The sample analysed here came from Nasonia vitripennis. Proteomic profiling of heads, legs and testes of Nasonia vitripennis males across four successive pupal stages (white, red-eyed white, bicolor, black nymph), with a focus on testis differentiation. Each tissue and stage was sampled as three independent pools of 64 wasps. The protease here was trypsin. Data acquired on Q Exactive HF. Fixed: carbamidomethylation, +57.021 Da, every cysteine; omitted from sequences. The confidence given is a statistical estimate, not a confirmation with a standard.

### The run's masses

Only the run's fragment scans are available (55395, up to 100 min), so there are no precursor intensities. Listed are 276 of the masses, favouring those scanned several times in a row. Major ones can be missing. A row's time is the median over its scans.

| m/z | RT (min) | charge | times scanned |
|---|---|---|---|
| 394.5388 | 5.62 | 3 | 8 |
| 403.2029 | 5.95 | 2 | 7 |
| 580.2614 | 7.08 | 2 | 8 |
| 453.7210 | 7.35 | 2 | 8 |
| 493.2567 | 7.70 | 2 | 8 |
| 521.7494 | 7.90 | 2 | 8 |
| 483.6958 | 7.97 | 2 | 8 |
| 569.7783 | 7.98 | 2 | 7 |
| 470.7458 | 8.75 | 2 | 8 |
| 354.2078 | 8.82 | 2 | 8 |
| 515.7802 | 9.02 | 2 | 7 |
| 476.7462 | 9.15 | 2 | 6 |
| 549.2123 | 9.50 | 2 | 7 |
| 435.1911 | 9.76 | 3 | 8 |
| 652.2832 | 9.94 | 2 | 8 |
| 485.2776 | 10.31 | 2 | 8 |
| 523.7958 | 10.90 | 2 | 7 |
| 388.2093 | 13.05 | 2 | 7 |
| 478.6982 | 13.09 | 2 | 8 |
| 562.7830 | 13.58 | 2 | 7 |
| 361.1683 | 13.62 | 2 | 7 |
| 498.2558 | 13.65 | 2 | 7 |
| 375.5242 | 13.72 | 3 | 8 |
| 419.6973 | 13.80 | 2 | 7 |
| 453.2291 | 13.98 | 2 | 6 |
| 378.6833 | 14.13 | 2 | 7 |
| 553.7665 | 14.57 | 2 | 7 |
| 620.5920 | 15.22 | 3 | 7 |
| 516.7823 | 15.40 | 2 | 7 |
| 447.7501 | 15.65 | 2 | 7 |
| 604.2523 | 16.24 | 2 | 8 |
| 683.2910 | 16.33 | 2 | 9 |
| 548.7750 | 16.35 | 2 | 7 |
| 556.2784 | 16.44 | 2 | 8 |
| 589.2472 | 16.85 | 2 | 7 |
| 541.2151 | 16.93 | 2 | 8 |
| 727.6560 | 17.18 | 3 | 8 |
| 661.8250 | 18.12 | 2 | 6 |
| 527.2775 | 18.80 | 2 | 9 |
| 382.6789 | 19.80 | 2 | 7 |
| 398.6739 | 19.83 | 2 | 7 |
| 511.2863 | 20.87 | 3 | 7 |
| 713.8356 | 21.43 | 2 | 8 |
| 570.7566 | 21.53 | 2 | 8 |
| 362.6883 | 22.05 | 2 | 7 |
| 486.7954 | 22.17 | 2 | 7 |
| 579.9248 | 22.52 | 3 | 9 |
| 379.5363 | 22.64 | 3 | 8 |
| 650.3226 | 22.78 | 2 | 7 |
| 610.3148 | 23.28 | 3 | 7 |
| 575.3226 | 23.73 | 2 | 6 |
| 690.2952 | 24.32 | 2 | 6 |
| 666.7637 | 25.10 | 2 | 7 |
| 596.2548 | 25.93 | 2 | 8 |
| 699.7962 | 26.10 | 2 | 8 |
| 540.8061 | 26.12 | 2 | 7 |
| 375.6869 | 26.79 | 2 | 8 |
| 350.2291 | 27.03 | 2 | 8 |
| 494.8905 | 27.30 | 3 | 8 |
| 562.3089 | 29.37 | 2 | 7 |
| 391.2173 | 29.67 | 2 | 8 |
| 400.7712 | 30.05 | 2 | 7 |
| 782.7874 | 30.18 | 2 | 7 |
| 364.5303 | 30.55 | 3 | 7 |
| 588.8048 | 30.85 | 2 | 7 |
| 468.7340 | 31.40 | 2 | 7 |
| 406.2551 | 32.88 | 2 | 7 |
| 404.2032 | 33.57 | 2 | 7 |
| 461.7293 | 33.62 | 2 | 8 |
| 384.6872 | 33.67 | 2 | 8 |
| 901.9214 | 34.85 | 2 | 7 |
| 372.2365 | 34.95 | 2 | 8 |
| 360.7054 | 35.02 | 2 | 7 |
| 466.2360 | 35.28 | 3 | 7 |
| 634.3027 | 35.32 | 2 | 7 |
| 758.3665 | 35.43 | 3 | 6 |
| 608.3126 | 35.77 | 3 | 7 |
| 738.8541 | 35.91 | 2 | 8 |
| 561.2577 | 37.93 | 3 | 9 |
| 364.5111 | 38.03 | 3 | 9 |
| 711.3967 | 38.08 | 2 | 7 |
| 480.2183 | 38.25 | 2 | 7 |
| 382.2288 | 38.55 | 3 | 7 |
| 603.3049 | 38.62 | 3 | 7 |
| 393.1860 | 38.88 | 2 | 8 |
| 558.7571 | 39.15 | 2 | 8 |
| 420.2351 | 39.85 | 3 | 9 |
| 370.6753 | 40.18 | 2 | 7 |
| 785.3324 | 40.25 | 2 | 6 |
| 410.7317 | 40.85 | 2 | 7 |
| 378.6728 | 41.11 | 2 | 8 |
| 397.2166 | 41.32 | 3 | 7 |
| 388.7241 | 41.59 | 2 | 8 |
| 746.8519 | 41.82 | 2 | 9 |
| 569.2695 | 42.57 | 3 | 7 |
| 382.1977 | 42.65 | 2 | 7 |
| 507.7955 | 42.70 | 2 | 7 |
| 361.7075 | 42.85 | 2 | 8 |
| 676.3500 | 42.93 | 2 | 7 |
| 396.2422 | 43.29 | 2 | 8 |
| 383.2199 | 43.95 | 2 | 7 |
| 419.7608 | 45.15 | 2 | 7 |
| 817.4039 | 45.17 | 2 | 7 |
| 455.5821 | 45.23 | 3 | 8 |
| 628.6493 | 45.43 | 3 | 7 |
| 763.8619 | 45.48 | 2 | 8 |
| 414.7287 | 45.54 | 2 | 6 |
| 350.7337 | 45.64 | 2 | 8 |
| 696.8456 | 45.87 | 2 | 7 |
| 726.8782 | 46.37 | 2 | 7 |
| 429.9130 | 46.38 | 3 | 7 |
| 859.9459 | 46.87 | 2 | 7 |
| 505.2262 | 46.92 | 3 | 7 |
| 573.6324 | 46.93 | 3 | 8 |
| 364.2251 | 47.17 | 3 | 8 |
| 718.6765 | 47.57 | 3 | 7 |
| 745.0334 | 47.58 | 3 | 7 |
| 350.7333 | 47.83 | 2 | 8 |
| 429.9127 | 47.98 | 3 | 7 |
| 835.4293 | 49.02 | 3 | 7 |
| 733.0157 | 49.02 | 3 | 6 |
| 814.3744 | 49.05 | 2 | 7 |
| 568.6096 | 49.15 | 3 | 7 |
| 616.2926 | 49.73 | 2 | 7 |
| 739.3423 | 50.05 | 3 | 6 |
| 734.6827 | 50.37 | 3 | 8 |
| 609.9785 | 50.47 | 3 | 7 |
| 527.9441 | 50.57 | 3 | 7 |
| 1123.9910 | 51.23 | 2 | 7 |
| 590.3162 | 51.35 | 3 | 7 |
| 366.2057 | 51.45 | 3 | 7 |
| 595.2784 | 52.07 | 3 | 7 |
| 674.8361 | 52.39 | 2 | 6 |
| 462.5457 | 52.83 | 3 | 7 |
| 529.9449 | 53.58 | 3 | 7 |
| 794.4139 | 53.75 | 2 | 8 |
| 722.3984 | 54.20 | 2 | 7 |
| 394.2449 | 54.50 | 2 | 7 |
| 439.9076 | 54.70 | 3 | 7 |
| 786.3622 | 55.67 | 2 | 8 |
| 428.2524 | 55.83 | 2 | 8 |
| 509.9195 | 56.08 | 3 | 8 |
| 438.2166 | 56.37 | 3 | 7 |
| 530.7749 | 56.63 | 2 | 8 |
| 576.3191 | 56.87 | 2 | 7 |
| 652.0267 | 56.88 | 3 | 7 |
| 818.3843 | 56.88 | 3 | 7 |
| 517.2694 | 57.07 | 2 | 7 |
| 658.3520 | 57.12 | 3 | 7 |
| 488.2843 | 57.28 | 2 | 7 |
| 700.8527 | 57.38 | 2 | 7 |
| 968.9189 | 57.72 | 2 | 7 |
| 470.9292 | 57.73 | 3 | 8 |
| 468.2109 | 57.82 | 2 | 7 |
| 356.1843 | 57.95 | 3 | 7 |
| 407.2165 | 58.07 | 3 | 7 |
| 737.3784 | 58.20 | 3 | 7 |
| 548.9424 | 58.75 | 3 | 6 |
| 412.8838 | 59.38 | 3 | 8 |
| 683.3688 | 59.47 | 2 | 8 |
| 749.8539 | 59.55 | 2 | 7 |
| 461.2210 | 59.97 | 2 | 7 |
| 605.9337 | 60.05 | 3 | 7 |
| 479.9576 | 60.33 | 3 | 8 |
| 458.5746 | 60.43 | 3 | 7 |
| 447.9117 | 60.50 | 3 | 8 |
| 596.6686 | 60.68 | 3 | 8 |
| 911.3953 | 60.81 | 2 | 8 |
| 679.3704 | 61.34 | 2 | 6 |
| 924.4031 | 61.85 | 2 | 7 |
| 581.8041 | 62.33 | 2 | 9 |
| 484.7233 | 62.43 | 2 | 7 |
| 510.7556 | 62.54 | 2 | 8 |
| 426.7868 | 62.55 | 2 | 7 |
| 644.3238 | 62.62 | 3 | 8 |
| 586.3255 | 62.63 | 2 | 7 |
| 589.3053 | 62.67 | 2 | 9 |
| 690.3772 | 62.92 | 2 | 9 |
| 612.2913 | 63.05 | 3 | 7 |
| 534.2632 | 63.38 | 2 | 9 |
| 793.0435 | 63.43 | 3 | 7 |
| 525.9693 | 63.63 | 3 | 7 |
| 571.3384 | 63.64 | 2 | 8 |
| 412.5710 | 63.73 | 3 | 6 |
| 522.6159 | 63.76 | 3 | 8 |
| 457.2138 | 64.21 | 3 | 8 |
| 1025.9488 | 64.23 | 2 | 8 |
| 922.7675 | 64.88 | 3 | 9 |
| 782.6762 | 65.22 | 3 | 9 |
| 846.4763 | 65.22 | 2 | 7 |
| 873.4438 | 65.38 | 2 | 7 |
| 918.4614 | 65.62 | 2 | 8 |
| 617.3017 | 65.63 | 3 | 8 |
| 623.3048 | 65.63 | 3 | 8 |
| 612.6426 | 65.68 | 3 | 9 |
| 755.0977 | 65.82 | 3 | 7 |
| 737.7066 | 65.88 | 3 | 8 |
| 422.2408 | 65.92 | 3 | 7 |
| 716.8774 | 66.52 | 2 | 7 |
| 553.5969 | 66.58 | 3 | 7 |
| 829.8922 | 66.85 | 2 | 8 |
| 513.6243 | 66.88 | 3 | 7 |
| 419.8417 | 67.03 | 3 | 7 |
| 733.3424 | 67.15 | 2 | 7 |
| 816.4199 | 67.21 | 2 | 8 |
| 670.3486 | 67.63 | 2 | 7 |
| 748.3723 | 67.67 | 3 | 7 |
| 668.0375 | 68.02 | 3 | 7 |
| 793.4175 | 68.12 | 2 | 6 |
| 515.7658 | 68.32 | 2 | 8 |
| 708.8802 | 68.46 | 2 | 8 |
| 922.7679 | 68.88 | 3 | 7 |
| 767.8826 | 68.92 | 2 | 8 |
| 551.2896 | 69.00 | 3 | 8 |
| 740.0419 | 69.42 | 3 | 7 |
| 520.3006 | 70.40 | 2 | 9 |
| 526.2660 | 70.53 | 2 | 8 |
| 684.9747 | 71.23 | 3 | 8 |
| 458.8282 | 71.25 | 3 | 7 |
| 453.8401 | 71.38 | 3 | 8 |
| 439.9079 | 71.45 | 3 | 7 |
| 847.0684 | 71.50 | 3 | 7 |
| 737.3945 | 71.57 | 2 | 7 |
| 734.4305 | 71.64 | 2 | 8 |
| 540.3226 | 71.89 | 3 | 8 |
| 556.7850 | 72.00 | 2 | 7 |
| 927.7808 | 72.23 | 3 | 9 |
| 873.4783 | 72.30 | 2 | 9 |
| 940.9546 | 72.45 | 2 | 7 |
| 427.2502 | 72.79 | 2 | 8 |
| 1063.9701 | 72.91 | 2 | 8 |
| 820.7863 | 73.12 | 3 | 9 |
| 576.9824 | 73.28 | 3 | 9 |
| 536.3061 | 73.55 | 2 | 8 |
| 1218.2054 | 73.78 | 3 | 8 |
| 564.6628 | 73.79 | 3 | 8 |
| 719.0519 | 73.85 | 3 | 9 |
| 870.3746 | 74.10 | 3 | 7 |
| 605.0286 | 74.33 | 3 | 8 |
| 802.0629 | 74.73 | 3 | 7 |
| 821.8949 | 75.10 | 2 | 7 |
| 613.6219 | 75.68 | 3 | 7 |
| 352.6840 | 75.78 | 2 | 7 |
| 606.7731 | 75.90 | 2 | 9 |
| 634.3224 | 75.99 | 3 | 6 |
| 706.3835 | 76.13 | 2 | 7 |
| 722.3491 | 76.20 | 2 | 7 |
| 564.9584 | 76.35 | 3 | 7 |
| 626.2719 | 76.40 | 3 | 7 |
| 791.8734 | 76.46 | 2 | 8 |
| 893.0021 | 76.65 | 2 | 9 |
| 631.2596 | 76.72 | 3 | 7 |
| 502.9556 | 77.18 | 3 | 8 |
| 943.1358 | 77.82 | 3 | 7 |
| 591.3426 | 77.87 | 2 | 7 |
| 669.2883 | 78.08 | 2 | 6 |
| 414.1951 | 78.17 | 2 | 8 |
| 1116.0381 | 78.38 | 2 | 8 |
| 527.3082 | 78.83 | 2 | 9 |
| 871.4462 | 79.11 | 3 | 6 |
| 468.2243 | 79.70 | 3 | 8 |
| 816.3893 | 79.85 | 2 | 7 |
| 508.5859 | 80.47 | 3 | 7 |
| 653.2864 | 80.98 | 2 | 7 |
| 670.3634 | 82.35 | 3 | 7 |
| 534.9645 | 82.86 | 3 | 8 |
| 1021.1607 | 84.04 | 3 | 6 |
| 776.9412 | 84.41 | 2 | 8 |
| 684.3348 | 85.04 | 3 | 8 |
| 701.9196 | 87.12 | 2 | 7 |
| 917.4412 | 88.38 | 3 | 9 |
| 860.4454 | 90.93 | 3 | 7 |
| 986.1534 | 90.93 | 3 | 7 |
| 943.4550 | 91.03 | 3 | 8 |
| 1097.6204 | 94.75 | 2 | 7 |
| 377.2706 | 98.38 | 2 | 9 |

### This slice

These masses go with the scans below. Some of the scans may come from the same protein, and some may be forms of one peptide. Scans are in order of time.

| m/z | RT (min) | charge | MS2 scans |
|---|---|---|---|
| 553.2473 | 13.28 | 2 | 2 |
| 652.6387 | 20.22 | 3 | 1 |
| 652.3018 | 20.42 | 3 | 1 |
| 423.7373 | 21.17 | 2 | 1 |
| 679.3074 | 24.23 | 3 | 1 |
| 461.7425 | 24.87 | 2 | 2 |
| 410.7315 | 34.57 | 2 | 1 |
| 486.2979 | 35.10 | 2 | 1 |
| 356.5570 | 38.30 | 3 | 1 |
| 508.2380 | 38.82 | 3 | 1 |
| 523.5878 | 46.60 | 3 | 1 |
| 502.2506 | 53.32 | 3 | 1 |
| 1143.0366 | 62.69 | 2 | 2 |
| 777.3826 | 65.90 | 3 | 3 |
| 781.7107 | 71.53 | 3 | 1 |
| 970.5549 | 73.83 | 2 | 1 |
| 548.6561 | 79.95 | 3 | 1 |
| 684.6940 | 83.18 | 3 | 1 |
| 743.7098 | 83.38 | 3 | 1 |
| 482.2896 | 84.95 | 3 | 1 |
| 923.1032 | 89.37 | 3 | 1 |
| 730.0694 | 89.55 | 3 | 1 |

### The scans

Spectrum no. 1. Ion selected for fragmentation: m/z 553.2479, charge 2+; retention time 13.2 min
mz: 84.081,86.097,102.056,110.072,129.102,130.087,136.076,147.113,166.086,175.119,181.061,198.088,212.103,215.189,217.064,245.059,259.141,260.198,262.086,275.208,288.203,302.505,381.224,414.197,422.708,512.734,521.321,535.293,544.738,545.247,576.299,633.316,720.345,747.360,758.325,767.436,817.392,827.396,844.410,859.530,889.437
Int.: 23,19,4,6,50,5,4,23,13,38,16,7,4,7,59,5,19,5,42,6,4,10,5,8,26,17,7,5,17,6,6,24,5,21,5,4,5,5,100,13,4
Interpretation: M[Oxidation]NPNGCQIR
How sure: 99%
Protein: Chitin-binding type-2 domain-containing protein (100122740, A0A7M7HDI1)
Fragment annotation:
86.10 → immonium L/I
175.12 → y1
198.09 → b2-CH4SO
212.10 → int. NP
245.06 → b2-NH3
262.09 → b2
288.20 → y2
414.20 → y7-NH3²⁺
422.71 → y7²⁺
544.74 → p-NH3²⁺
576.30 → y4
633.32 → y5
747.36 → y6
844.41 → y7

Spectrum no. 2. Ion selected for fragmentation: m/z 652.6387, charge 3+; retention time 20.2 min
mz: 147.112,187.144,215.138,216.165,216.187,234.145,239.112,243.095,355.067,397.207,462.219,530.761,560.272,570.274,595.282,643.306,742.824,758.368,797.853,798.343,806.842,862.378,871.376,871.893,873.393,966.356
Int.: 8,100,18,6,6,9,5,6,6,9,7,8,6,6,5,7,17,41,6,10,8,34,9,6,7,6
Interpretation: TLQQACDKHDPTYYSK as its M+1 isotope
How sure: 98%
Protein: coproporphyrinogen oxidase (100119936, A0A7M7IUB3)
Fragment annotation:
147.11 → y1
187.14 → a2
215.14 → b2
234.15 → y2
397.21 → y3
560.27 → y4
643.31 → y5-H2O
742.82 → y12²⁺
758.37 → y6
797.85 → y13-H2O²⁺
798.34 → y13-NH3²⁺
862.38 → y14-NH3²⁺
873.39 → y7

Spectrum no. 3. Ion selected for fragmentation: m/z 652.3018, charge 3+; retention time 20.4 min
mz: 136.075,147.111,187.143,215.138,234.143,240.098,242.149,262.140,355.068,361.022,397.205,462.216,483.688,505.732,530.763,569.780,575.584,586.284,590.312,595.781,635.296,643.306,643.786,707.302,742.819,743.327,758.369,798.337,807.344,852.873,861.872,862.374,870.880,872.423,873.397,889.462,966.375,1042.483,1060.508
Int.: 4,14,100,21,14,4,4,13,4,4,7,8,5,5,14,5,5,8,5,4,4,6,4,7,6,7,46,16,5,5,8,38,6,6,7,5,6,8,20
Interpretation: TLQQACDKHDPTYYSK
How sure: 99%
Protein: coproporphyrinogen oxidase (100119936, A0A7M7IUB3)
Fragment annotation:
136.08 → immonium Y
147.11 → y1
187.14 → a2
215.14 → b2
234.14 → y2
242.15 → int. LQ
397.21 → y3
505.73 → y8²⁺
569.78 → y9²⁺
643.31 → y5-H2O
707.30 → y11²⁺
742.82 → y12²⁺
743.33 → y12²⁺ isotope
758.37 → y6
798.34 → y13-NH3²⁺
852.87 → b14-NH3²⁺
861.87 → y14-H2O²⁺
862.37 → y14-NH3²⁺
870.88 → y14²⁺
873.40 → y7

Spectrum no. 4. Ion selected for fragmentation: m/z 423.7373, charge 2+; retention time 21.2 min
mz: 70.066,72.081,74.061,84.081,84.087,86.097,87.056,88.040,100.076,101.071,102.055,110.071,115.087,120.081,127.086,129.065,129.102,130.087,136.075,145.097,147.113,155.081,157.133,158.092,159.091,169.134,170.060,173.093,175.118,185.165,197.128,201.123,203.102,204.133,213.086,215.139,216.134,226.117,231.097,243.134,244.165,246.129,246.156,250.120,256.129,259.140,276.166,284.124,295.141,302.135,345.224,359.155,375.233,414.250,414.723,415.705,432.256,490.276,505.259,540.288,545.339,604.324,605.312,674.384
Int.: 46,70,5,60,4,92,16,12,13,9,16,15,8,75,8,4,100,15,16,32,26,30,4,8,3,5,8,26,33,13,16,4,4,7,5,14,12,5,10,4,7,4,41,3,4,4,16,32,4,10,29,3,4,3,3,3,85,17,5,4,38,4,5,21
Interpretation: ATEIGVTR
How sure: 99%
Protein: Chitin-binding type-2 domain-containing protein (100122740, A0A7M7HDI1)
Fragment annotation:
72.08 → immonium V
74.06 → immonium T
86.10 → immonium L/I
102.06 → immonium E
145.10 → a2
155.08 → b2-H2O
158.09 → y1-NH3
173.09 → b2
175.12 → y1
201.12 → int. VT
203.10 → int. TE-CO
213.09 → int. TE-H2O
215.14 → int. EI-CO
231.10 → int. TE
243.13 → int. EI
259.14 → y2-NH3
276.17 → y2
284.12 → b3-H2O
302.14 → b3
375.23 → y3
432.26 → y4
545.34 → y5
674.38 → y6

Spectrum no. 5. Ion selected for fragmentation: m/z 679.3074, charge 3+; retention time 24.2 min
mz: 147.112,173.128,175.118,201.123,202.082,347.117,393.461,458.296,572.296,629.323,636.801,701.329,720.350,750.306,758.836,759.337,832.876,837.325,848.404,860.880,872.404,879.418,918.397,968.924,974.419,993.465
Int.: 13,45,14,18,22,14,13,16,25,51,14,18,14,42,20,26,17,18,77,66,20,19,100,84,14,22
Interpretation: VTDGFDEEAERNQQNQR
How sure: 90%
Protein: Mitochondrial import inner membrane translocase subunit TIM50 (A0A7M6UCF6)
Fragment annotation:
173.13 → a2
175.12 → y1
201.12 → b2
636.80 → y10²⁺
701.33 → y11²⁺
758.84 → y12²⁺
759.34 → y12²⁺ isotope
860.88 → y14²⁺
918.40 → y15²⁺
968.92 → y16²⁺

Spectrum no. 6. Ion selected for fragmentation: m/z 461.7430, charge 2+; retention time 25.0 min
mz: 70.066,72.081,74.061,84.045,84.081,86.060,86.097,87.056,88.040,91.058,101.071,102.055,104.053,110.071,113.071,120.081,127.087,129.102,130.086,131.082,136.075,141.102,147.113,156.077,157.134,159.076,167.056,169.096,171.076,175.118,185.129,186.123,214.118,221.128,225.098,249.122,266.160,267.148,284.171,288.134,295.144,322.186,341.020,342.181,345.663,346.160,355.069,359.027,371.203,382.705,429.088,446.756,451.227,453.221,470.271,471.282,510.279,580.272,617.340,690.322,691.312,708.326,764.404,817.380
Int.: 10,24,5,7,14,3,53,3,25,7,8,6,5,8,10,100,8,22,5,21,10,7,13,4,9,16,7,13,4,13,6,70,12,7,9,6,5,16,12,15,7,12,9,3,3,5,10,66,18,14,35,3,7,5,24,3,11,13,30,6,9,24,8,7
Interpretation: GTFFVSHK
How sure: 99%
Protein: Chitin-binding type-2 domain-containing protein (100122740, A0A7M7HDI1)
Fragment annotation:
72.08 → immonium V
74.06 → immonium T
84.08 → immonium K-NH3
110.07 → immonium H
120.08 → immonium F
129.10 → y1-H2O
130.09 → y1-NH3
131.08 → a2
147.11 → y1
159.08 → b2
266.16 → y2-H2O
267.15 → y2-NH3
284.17 → y2
288.13 → b3-H2O
371.20 → y3
382.71 → y6²⁺
470.27 → y4
617.34 → y5
764.40 → y6

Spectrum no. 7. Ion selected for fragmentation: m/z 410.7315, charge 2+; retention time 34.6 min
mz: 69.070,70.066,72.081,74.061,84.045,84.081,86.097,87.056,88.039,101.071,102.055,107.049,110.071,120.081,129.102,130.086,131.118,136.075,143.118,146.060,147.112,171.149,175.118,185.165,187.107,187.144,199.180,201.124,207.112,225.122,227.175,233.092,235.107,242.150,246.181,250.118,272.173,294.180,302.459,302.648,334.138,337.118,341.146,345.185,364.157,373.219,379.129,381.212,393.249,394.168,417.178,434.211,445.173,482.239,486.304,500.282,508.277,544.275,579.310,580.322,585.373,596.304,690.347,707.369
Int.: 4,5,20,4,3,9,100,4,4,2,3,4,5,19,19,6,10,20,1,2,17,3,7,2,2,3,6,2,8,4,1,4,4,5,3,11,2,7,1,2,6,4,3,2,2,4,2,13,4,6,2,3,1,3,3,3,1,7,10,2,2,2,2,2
Interpretation: IQADFVK
How sure: 99%
Protein: coproporphyrinogen oxidase (100119936, A0A7M7IUB3)
Fragment annotation:
72.08 → immonium V
84.05 → immonium Q-NH3
84.08 → immonium K-NH3
86.10 → immonium L/I
88.04 → immonium D
101.07 → immonium Q
120.08 → immonium F
129.10 → y1-H2O
130.09 → y1-NH3
147.11 → y1
225.12 → b2-NH3
242.15 → b2
246.18 → y2
334.14 → int. ADF
345.19 → y6-H2O²⁺
393.25 → y3
508.28 → y4
579.31 → y5
690.35 → y6-NH3
707.37 → y6

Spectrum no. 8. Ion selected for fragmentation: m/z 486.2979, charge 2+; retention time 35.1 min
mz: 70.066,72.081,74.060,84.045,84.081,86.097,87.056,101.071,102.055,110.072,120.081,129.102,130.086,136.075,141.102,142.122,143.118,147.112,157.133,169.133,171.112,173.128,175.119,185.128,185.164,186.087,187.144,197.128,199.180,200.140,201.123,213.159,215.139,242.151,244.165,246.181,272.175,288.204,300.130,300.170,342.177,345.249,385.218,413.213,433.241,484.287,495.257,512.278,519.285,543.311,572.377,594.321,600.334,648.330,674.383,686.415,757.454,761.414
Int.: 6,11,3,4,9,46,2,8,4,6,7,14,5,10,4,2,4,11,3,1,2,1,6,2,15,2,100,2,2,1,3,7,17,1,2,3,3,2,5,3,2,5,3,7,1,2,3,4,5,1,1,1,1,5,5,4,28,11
Interpretation: TIANNIVVK
How sure: 99%
Protein: Pre-mRNA-processing factor 39 (A0A7M7J4K8)
Fragment annotation:
72.08 → immonium V
74.06 → a1
84.08 → immonium K-NH3
86.10 → immonium L/I
87.06 → immonium N
129.10 → y1-H2O
130.09 → y1-NH3
147.11 → y1
157.13 → int. IA-CO
185.13 → int. IA
185.16 → int. IV-CO
186.09 → int. AN
187.14 → a2
197.13 → b2-H2O
213.16 → int. IV
215.14 → b2
246.18 → y2
300.13 → int. ANN
342.18 → int. NNI
345.25 → y3
413.21 → int. IANN
572.38 → y5
686.42 → y6
757.45 → y7

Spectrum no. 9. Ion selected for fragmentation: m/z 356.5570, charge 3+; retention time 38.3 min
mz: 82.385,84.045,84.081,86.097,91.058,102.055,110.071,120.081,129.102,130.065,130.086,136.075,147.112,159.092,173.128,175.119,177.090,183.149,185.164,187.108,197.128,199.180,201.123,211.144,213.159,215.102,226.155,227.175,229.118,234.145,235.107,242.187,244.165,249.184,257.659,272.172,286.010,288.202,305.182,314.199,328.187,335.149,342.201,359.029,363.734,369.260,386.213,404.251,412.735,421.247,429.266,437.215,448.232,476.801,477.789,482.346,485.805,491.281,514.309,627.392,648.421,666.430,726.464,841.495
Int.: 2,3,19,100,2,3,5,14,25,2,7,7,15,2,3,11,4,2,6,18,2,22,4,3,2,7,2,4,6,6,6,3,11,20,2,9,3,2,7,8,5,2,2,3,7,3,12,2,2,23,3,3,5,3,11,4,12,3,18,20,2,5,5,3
Interpretation: LIDVLKNPR
How sure: 99%
Protein: coproporphyrinogen oxidase (100119936, A0A7M7IUB3)
Fragment annotation:
84.08 → immonium K-NH3
86.10 → immonium L/I
175.12 → y1
187.11 → int. DV-CO
199.18 → a2
201.12 → int. ID-CO
215.10 → int. DV
227.18 → b2
229.12 → int. ID
242.19 → int. LK
257.66 → y4²⁺
272.17 → y2
314.20 → y5²⁺
328.19 → int. IDV
342.20 → b3
363.73 → y6²⁺
386.21 → y3
412.74 → y7-NH3²⁺
421.25 → y7²⁺
477.79 → y8²⁺
514.31 → y4
627.39 → y5
726.46 → y6
841.50 → y7
Apparently also in the isolation window: VLRLPSVASK [z=3] - y1 147.11, b2 213.16, y2 234.15, y3 305.18, b3 369.26, y4 404.25, b4 482.35, y5 491.28, b6 666.43

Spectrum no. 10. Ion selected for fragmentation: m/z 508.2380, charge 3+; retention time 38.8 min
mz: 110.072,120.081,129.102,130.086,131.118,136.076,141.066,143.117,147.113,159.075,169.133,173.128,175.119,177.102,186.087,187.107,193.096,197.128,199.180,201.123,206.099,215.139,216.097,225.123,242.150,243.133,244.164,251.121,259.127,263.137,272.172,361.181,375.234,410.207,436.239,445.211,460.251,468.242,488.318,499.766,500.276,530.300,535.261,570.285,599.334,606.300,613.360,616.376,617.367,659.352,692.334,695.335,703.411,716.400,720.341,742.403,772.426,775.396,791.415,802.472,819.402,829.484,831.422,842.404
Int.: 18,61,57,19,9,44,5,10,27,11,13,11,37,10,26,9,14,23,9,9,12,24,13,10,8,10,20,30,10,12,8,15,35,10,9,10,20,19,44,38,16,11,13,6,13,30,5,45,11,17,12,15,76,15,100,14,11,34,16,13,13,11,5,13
Interpretation: not identified
Part of the spectrum fits: RQYSANVSQLSLR [z=3] - y1 175.12, y3 375.23, y4 488.32, b4 535.26, b5 606.30, y5 616.38, y6 703.41, b6 720.34

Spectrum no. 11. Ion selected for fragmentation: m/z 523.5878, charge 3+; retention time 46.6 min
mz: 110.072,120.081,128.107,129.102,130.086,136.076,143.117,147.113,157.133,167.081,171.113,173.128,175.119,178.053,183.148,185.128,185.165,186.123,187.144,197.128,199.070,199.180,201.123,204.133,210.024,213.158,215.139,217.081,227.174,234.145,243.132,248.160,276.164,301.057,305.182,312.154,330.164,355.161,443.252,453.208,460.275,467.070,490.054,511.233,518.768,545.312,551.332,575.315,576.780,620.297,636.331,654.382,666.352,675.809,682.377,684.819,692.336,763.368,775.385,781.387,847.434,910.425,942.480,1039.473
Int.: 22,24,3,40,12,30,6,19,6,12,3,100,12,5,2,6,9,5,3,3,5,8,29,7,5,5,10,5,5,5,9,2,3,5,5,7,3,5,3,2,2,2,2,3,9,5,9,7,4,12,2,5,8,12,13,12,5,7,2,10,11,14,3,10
Interpretation: SLESLEEDDTRFK
How sure: 99%
Protein: coproporphyrinogen oxidase (100119936, A0A7M7IUB3)
Fragment annotation:
120.08 → immonium F
129.10 → y1-H2O
130.09 → y1-NH3
147.11 → y1
173.13 → a2
199.07 → int. ES-H2O
201.12 → b2
215.14 → int. LE-CO
217.08 → int. ES
243.13 → int. LE
276.16 → y4²⁺
312.15 → b3-H2O
330.16 → b3
443.25 → int. LESL
511.23 → y8-H2O²⁺
551.33 → y4
576.78 → y9²⁺
620.30 → y10²⁺
666.35 → y5
675.81 → y11-H2O²⁺
684.82 → y11²⁺
763.37 → y6-H2O
781.39 → y6
910.43 → y7
1039.47 → y8

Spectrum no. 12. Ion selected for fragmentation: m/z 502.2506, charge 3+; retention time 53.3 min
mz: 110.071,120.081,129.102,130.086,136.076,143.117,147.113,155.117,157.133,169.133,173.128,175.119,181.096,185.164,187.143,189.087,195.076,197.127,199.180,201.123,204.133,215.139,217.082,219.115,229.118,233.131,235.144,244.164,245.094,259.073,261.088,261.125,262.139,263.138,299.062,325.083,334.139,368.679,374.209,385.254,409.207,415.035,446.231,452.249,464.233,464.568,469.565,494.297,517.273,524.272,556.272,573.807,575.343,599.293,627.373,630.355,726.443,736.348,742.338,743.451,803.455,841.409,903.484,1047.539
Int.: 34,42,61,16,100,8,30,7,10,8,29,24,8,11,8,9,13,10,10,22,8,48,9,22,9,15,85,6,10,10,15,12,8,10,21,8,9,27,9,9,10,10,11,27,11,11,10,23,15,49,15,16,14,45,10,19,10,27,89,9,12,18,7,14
Interpretation: NPM[Oxidation]VPTIHFNYR
How sure: 90%
Protein: coproporphyrinogen oxidase (100119936, A0A7M7IUB3)
Fragment annotation:
110.07 → immonium H
120.08 → immonium F
136.08 → immonium Y
175.12 → y1
195.08 → b2-NH3
368.68 → y5²⁺
464.23 → y11³⁺
464.57 → y11³⁺ isotope
524.27 → y8²⁺
573.81 → y9²⁺
599.29 → y4
736.35 → y5
1047.54 → y8

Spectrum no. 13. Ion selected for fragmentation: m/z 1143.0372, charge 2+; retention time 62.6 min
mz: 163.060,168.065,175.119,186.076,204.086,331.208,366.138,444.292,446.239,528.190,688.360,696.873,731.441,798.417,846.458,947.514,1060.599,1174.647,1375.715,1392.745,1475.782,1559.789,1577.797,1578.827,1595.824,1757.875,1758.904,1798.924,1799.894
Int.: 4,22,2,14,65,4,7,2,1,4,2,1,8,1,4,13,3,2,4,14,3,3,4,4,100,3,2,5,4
Interpretation: FAN[Glycan:HexNAc2Hex3]ITDSSIIGVR
How sure: 90%
Protein: Chitin-binding type-2 domain-containing protein (100122740, A0A7M7HDI1)
Fragment annotation:
168.07 → ox HexNAc-2H2O
175.12 → y1
186.08 → ox HexNAc-H2O
204.09 → ox HexNAc
331.21 → y3
366.14 → ox HexHexNAc
444.29 → y4
446.24 → b4
528.19 → ox Hex2HexNAc
696.87 → Y0²⁺
731.44 → y7
798.42 → Y1²⁺
947.51 → y9
1060.60 → y10
1174.65 → y11
1392.75 → Y0
1595.82 → Y1

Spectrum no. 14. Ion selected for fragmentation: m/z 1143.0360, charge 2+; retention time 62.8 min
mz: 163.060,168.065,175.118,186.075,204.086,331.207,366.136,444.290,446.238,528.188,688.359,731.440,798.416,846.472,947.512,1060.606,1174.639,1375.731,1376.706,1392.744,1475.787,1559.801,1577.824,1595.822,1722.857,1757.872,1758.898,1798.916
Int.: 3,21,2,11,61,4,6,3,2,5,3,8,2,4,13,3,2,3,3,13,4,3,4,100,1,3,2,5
Interpretation: FAN[Glycan:HexNAc2Hex3]ITDSSIIGVR
How sure: 90%
Protein: Chitin-binding type-2 domain-containing protein (100122740, A0A7M7HDI1)
Fragment annotation:
168.07 → ox HexNAc-2H2O
175.12 → y1
186.08 → ox HexNAc-H2O
204.09 → ox HexNAc
331.21 → y3
366.14 → ox HexHexNAc
444.29 → y4
446.24 → b4
528.19 → ox Hex2HexNAc
731.44 → y7
798.42 → Y1²⁺
846.47 → y8
947.51 → y9
1060.61 → y10
1174.64 → y11
1392.74 → Y0
1595.82 → Y1
1798.92 → Y2

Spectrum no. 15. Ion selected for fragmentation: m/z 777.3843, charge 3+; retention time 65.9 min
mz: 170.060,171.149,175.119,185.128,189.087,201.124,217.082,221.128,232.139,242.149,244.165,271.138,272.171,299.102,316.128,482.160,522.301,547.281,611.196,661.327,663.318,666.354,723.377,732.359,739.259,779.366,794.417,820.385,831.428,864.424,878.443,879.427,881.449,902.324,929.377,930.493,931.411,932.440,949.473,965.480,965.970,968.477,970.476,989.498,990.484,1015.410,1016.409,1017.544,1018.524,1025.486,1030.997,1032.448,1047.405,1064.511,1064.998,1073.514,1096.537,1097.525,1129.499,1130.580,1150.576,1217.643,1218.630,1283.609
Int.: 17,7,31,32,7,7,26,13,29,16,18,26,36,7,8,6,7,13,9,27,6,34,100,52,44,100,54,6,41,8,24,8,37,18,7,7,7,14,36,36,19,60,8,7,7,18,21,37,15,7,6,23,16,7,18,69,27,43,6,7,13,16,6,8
Interpretation: AISEGQQDFHSISVVANSIDGR
How sure: 99%
Protein: Cytidine deaminase (A0A7M7IQ35)
Fragment annotation:
175.12 → y1
185.13 → b2
232.14 → y2
244.17 → a3
547.28 → y5
661.33 → y6
732.36 → y7
831.43 → y8
864.42 → y16-NH3²⁺
930.49 → y9
965.48 → y18²⁺
1017.54 → y10
1064.51 → y20-H2O²⁺
1065.00 → y20-NH3²⁺
1073.51 → y20²⁺
1217.64 → y12

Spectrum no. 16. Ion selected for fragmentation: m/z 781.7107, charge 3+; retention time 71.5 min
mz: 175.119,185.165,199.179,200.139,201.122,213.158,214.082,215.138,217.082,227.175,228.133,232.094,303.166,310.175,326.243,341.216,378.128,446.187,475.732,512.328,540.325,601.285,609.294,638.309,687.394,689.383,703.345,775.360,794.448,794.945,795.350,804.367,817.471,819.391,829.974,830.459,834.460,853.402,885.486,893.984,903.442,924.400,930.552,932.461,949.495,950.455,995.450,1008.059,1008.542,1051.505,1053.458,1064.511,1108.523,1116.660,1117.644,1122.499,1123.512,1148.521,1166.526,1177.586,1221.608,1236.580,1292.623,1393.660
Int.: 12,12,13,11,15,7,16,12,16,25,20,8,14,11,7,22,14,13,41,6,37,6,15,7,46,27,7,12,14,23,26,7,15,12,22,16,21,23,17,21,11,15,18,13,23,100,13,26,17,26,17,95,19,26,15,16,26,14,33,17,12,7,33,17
Interpretation: RGVGGIFFDDLDTPSQQEAYK
How sure: 99%
Protein: coproporphyrinogen oxidase (100119936, A0A7M7IUB3)
Fragment annotation:
217.08 → int. DT
228.13 → int. GGI
310.18 → y2
378.13 → int. FDD
475.73 → y8²⁺
512.33 → a6
540.33 → b6
638.31 → y5
687.39 → b7
834.46 → b8
853.40 → y7
932.46 → b9-NH3
949.50 → b9
950.46 → y8
1051.51 → y9
1064.51 → b10
1148.52 → y10-H2O
1166.53 → y10
1177.59 → b11
1292.62 → b12
1393.66 → b13
Apparently also in the isolation window: SSGVDIQAGDSLVSVIKPAVSSTK [z=3] - b3 232.09, b5 446.19, y7 689.38, y8 817.47, y11 1116.66

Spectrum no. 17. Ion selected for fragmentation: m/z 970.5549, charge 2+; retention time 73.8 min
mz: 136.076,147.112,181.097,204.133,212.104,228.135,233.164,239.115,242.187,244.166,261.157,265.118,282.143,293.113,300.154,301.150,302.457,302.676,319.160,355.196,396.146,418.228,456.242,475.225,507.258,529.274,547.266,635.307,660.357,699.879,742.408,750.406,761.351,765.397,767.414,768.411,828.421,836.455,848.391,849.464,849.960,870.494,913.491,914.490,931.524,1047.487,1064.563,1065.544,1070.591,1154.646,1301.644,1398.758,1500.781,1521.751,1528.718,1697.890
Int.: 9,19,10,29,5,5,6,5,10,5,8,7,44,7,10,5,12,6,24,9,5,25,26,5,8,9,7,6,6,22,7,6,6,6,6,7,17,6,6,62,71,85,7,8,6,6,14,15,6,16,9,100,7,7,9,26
Interpretation: no reliable match
Part of the spectrum fits: IKPTTPFGQVPILEVDGK [z=2] - y1 147.11, y2 204.13, b2 242.19, y3 319.16, y4 418.23, y6 660.36, y8 870.49, y11 1154.65, y13 1398.76

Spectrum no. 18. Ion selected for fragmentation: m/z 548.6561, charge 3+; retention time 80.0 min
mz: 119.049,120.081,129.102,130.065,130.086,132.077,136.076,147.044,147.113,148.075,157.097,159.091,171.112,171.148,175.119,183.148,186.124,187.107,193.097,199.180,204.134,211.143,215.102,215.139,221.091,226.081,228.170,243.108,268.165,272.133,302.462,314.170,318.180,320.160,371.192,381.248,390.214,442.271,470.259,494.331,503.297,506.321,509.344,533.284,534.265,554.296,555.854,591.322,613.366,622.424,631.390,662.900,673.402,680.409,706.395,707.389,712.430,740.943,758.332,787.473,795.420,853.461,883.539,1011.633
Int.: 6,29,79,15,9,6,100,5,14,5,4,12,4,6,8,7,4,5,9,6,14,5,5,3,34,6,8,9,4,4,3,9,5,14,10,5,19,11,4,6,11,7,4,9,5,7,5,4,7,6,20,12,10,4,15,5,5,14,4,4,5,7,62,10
Interpretation: YGVVDVKPLGIIWGK
How sure: 99%
Protein: Ubiquitin-like domain-containing CTD phosphatase 1 (100114521, A0A7M7GI27)
Fragment annotation:
129.10 → y1-H2O
130.09 → y1-NH3
136.08 → immonium Y
147.11 → y1
157.10 → int. GV
159.09 → immonium W
171.11 → int. LG
183.15 → int. PL-CO
186.12 → y2-H2O
187.11 → y2-NH3
193.10 → a2
204.13 → y2
211.14 → int. PL
215.10 → int. VD
221.09 → b2
228.17 → int. VK
268.17 → int. PLG
314.17 → int. VVD
320.16 → b3
371.19 → int. GVVD
381.25 → int. PLGI
390.21 → y3
442.27 → y8²⁺
494.33 → int. PLGII
503.30 → y4
506.32 → y9²⁺
555.85 → y10²⁺
613.37 → y11²⁺
662.90 → y12²⁺
673.40 → y6
680.41 → int. PLGIIW
712.43 → y13²⁺
740.94 → y14²⁺
883.54 → y8
1011.63 → y9

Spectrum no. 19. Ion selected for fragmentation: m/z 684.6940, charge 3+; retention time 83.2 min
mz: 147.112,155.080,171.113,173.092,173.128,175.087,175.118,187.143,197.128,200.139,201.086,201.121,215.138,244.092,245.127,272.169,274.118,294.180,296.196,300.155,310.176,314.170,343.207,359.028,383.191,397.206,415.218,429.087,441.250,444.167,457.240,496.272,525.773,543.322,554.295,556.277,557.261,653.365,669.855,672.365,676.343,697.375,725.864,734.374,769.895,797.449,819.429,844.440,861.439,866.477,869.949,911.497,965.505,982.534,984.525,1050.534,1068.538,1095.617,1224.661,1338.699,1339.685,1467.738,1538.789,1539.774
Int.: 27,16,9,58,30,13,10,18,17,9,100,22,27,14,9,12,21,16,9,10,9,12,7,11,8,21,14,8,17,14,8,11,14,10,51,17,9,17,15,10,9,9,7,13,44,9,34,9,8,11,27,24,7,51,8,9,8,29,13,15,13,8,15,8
Interpretation: unknown

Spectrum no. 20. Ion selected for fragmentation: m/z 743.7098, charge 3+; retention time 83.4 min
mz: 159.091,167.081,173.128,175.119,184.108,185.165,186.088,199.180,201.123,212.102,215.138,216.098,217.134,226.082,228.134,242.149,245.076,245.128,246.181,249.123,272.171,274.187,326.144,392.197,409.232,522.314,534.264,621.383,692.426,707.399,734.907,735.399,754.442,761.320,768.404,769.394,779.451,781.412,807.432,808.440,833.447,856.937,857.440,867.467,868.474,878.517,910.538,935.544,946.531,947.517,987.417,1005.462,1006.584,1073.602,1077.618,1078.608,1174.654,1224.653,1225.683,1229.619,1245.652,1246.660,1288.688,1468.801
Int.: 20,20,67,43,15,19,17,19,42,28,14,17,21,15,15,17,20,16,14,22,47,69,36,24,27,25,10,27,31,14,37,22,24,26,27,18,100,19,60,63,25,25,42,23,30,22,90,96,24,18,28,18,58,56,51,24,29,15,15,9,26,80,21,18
Interpretation: QMDEGSLPFFAAGVSAVIHPR
How sure: 99%
Protein: coproporphyrinogen oxidase (100119936, A0A7M7IUB3)
Fragment annotation:
175.12 → y1
228.13 → int. AGV
272.17 → y2
392.20 → y3-NH3
409.23 → y3
522.31 → y4
621.38 → y5
692.43 → y6
734.91 → y14²⁺
761.32 → b7
779.45 → y7
878.52 → y8
935.54 → y9
987.42 → b9-H2O
1006.58 → y10
1077.62 → y11
1468.80 → y14
Apparently also in the isolation window: IQGGVQANVIPNNITAVFDVR [z=3] - b2 242.15, y2 274.19, b8 768.40, y7 807.43, b9 867.47, y11 1245.65

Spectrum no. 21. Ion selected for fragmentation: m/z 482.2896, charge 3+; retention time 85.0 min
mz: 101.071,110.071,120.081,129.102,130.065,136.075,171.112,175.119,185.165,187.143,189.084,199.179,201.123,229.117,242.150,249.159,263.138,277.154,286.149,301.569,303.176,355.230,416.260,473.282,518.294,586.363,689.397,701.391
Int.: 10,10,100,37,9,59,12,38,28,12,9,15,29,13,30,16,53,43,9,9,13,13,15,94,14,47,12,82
Interpretation: LYLQLIDLGLQR
How sure: 99%
Protein: Pre-mRNA-processing factor 39 (A0A7M7J4K8)
Fragment annotation:
101.07 → immonium Q
136.08 → immonium Y
171.11 → int. LG
175.12 → y1
201.12 → int. ID-CO
229.12 → int. ID
242.15 → int. LQ
249.16 → a2
277.15 → b2
286.15 → y2-NH3
303.18 → y2
355.23 → int. LQL
416.26 → y3
473.28 → y4
518.29 → b4
586.36 → y5
701.39 → y6

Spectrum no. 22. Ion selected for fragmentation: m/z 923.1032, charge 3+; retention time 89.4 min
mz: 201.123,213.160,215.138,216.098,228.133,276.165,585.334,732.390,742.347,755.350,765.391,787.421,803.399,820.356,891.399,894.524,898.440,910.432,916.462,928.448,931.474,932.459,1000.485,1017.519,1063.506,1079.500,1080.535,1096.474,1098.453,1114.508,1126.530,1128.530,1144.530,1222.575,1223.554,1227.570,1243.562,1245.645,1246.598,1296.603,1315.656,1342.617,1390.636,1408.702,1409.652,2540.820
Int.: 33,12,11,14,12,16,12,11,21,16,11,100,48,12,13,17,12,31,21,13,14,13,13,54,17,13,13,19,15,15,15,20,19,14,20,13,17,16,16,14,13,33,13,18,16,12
Interpretation: unidentified

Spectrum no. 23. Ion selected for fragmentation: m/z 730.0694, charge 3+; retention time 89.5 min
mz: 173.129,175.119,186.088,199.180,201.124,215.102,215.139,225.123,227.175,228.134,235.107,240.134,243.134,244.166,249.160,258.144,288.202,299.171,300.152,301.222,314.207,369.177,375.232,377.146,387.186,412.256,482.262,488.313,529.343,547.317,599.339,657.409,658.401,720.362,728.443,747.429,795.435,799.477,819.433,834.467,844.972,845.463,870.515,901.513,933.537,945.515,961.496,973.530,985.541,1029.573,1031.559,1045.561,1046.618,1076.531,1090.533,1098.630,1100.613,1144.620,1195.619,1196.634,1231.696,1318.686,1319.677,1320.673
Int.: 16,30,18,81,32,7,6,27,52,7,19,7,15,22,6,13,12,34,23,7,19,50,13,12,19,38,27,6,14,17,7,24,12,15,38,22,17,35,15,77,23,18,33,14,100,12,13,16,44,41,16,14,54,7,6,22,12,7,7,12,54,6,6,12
Interpretation: [Acetyl]-SLGSLVTFDKLDAAAQQLIR
How sure: 99%
Protein: Cytidine deaminase (A0A7M7IQ35)
Fragment annotation:
175.12 → y1
215.14 → a2
225.12 → b2-H2O
240.13 → int. LGS-H2O
243.13 → b2
258.14 → int. LGS
288.20 → y2
300.15 → b3
314.21 → int. LVT
369.18 → b4-H2O
387.19 → b4
482.26 → b5-H2O
529.34 → y4
599.34 → b6
657.41 → y5
728.44 → y6
795.44 → y14²⁺
799.48 → y7
844.97 → y15²⁺
870.52 → y8
901.51 → y16²⁺
973.53 → y18²⁺
985.54 → y9
1098.63 → y10
1318.69 → b12
Apparently also in the isolation window: LIGQIVSSITASLR [z=2] - b2 227.18, y3 375.23, b4 412.26, y5 547.32, y8 834.47, y9 933.54, y10 1046.62, y12 1231.70

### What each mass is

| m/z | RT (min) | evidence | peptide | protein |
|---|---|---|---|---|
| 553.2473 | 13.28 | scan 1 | M[Oxidation]NPNGCQIR | Chitin-binding type-2 domain-containing protein (A0A7M7HDI1) |
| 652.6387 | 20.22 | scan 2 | TLQQACDKHDPTYYSK as its M+1 isotope | coproporphyrinogen oxidase (A0A7M7IUB3) |
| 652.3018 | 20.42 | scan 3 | TLQQACDKHDPTYYSK | coproporphyrinogen oxidase (A0A7M7IUB3) |
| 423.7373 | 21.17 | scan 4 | ATEIGVTR | Chitin-binding type-2 domain-containing protein (A0A7M7HDI1) |
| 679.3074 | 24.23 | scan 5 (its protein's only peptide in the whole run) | VTDGFDEEAERNQQNQR | Mitochondrial import inner membrane translocase subunit TIM50 (A0A7M6UCF6) (rests on one peptide) |
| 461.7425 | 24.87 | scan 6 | GTFFVSHK | Chitin-binding type-2 domain-containing protein (A0A7M7HDI1) |
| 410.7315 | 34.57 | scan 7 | IQADFVK | coproporphyrinogen oxidase (A0A7M7IUB3) |
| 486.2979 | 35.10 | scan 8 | TIANNIVVK | Pre-mRNA-processing factor 39 (A0A7M7J4K8) |
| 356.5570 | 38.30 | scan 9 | LIDVLKNPR | coproporphyrinogen oxidase (A0A7M7IUB3) |
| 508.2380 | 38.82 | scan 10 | not assigned | - |
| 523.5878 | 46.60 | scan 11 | SLESLEEDDTRFK | coproporphyrinogen oxidase (A0A7M7IUB3) |
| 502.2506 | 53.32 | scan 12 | NPM[Oxidation]VPTIHFNYR | coproporphyrinogen oxidase (A0A7M7IUB3) |
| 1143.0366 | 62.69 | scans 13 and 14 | FAN[Glycan:HexNAc2Hex3]ITDSSIIGVR | Chitin-binding type-2 domain-containing protein (A0A7M7HDI1) |
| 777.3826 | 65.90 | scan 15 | AISEGQQDFHSISVVANSIDGR | Cytidine deaminase (A0A7M7IQ35) |
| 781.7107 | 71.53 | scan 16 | RGVGGIFFDDLDTPSQQEAYK | coproporphyrinogen oxidase (A0A7M7IUB3) |
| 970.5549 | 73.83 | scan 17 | not assigned | - |
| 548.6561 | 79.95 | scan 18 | YGVVDVKPLGIIWGK | Ubiquitin-like domain-containing CTD phosphatase 1 (A0A7M7GI27) |
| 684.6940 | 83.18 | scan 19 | not assigned | - |
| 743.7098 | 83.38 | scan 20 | QMDEGSLPFFAAGVSAVIHPR | coproporphyrinogen oxidase (A0A7M7IUB3) |
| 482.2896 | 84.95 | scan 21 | LYLQLIDLGLQR | Pre-mRNA-processing factor 39 (A0A7M7J4K8) |
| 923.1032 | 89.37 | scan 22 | not assigned | - |
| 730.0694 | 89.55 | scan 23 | [Acetyl]-SLGSLVTFDKLDAAAQQLIR | Cytidine deaminase (A0A7M7IQ35) |

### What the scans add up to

- Scans 1, 4, 6, 13 and 14: 4 peptides of Chitin-binding type-2 domain-containing protein (100122740, A0A7M7HDI1). These scans cover residues 65-72, 223-239 and 292-304 of its 539 residues.
- Scans 2, 3, 7, 9, 11, 12, 16 and 20: 7 peptides of coproporphyrinogen oxidase (100119936, A0A7M7IUB3). These scans cover residues 91-110, 161-193, 230-245, 263-283 and 373-381 of its 388 residues.
- Scans 8 and 21: 2 peptides of Pre-mRNA-processing factor 39 (A0A7M7J4K8). These scans cover residues 902-910 and 942-953 of its 1119 residues.
- Scans 15 and 23: 2 peptides of Cytidine deaminase (A0A7M7IQ35). These scans cover residues 2-21 and 75-96 of its 153 residues.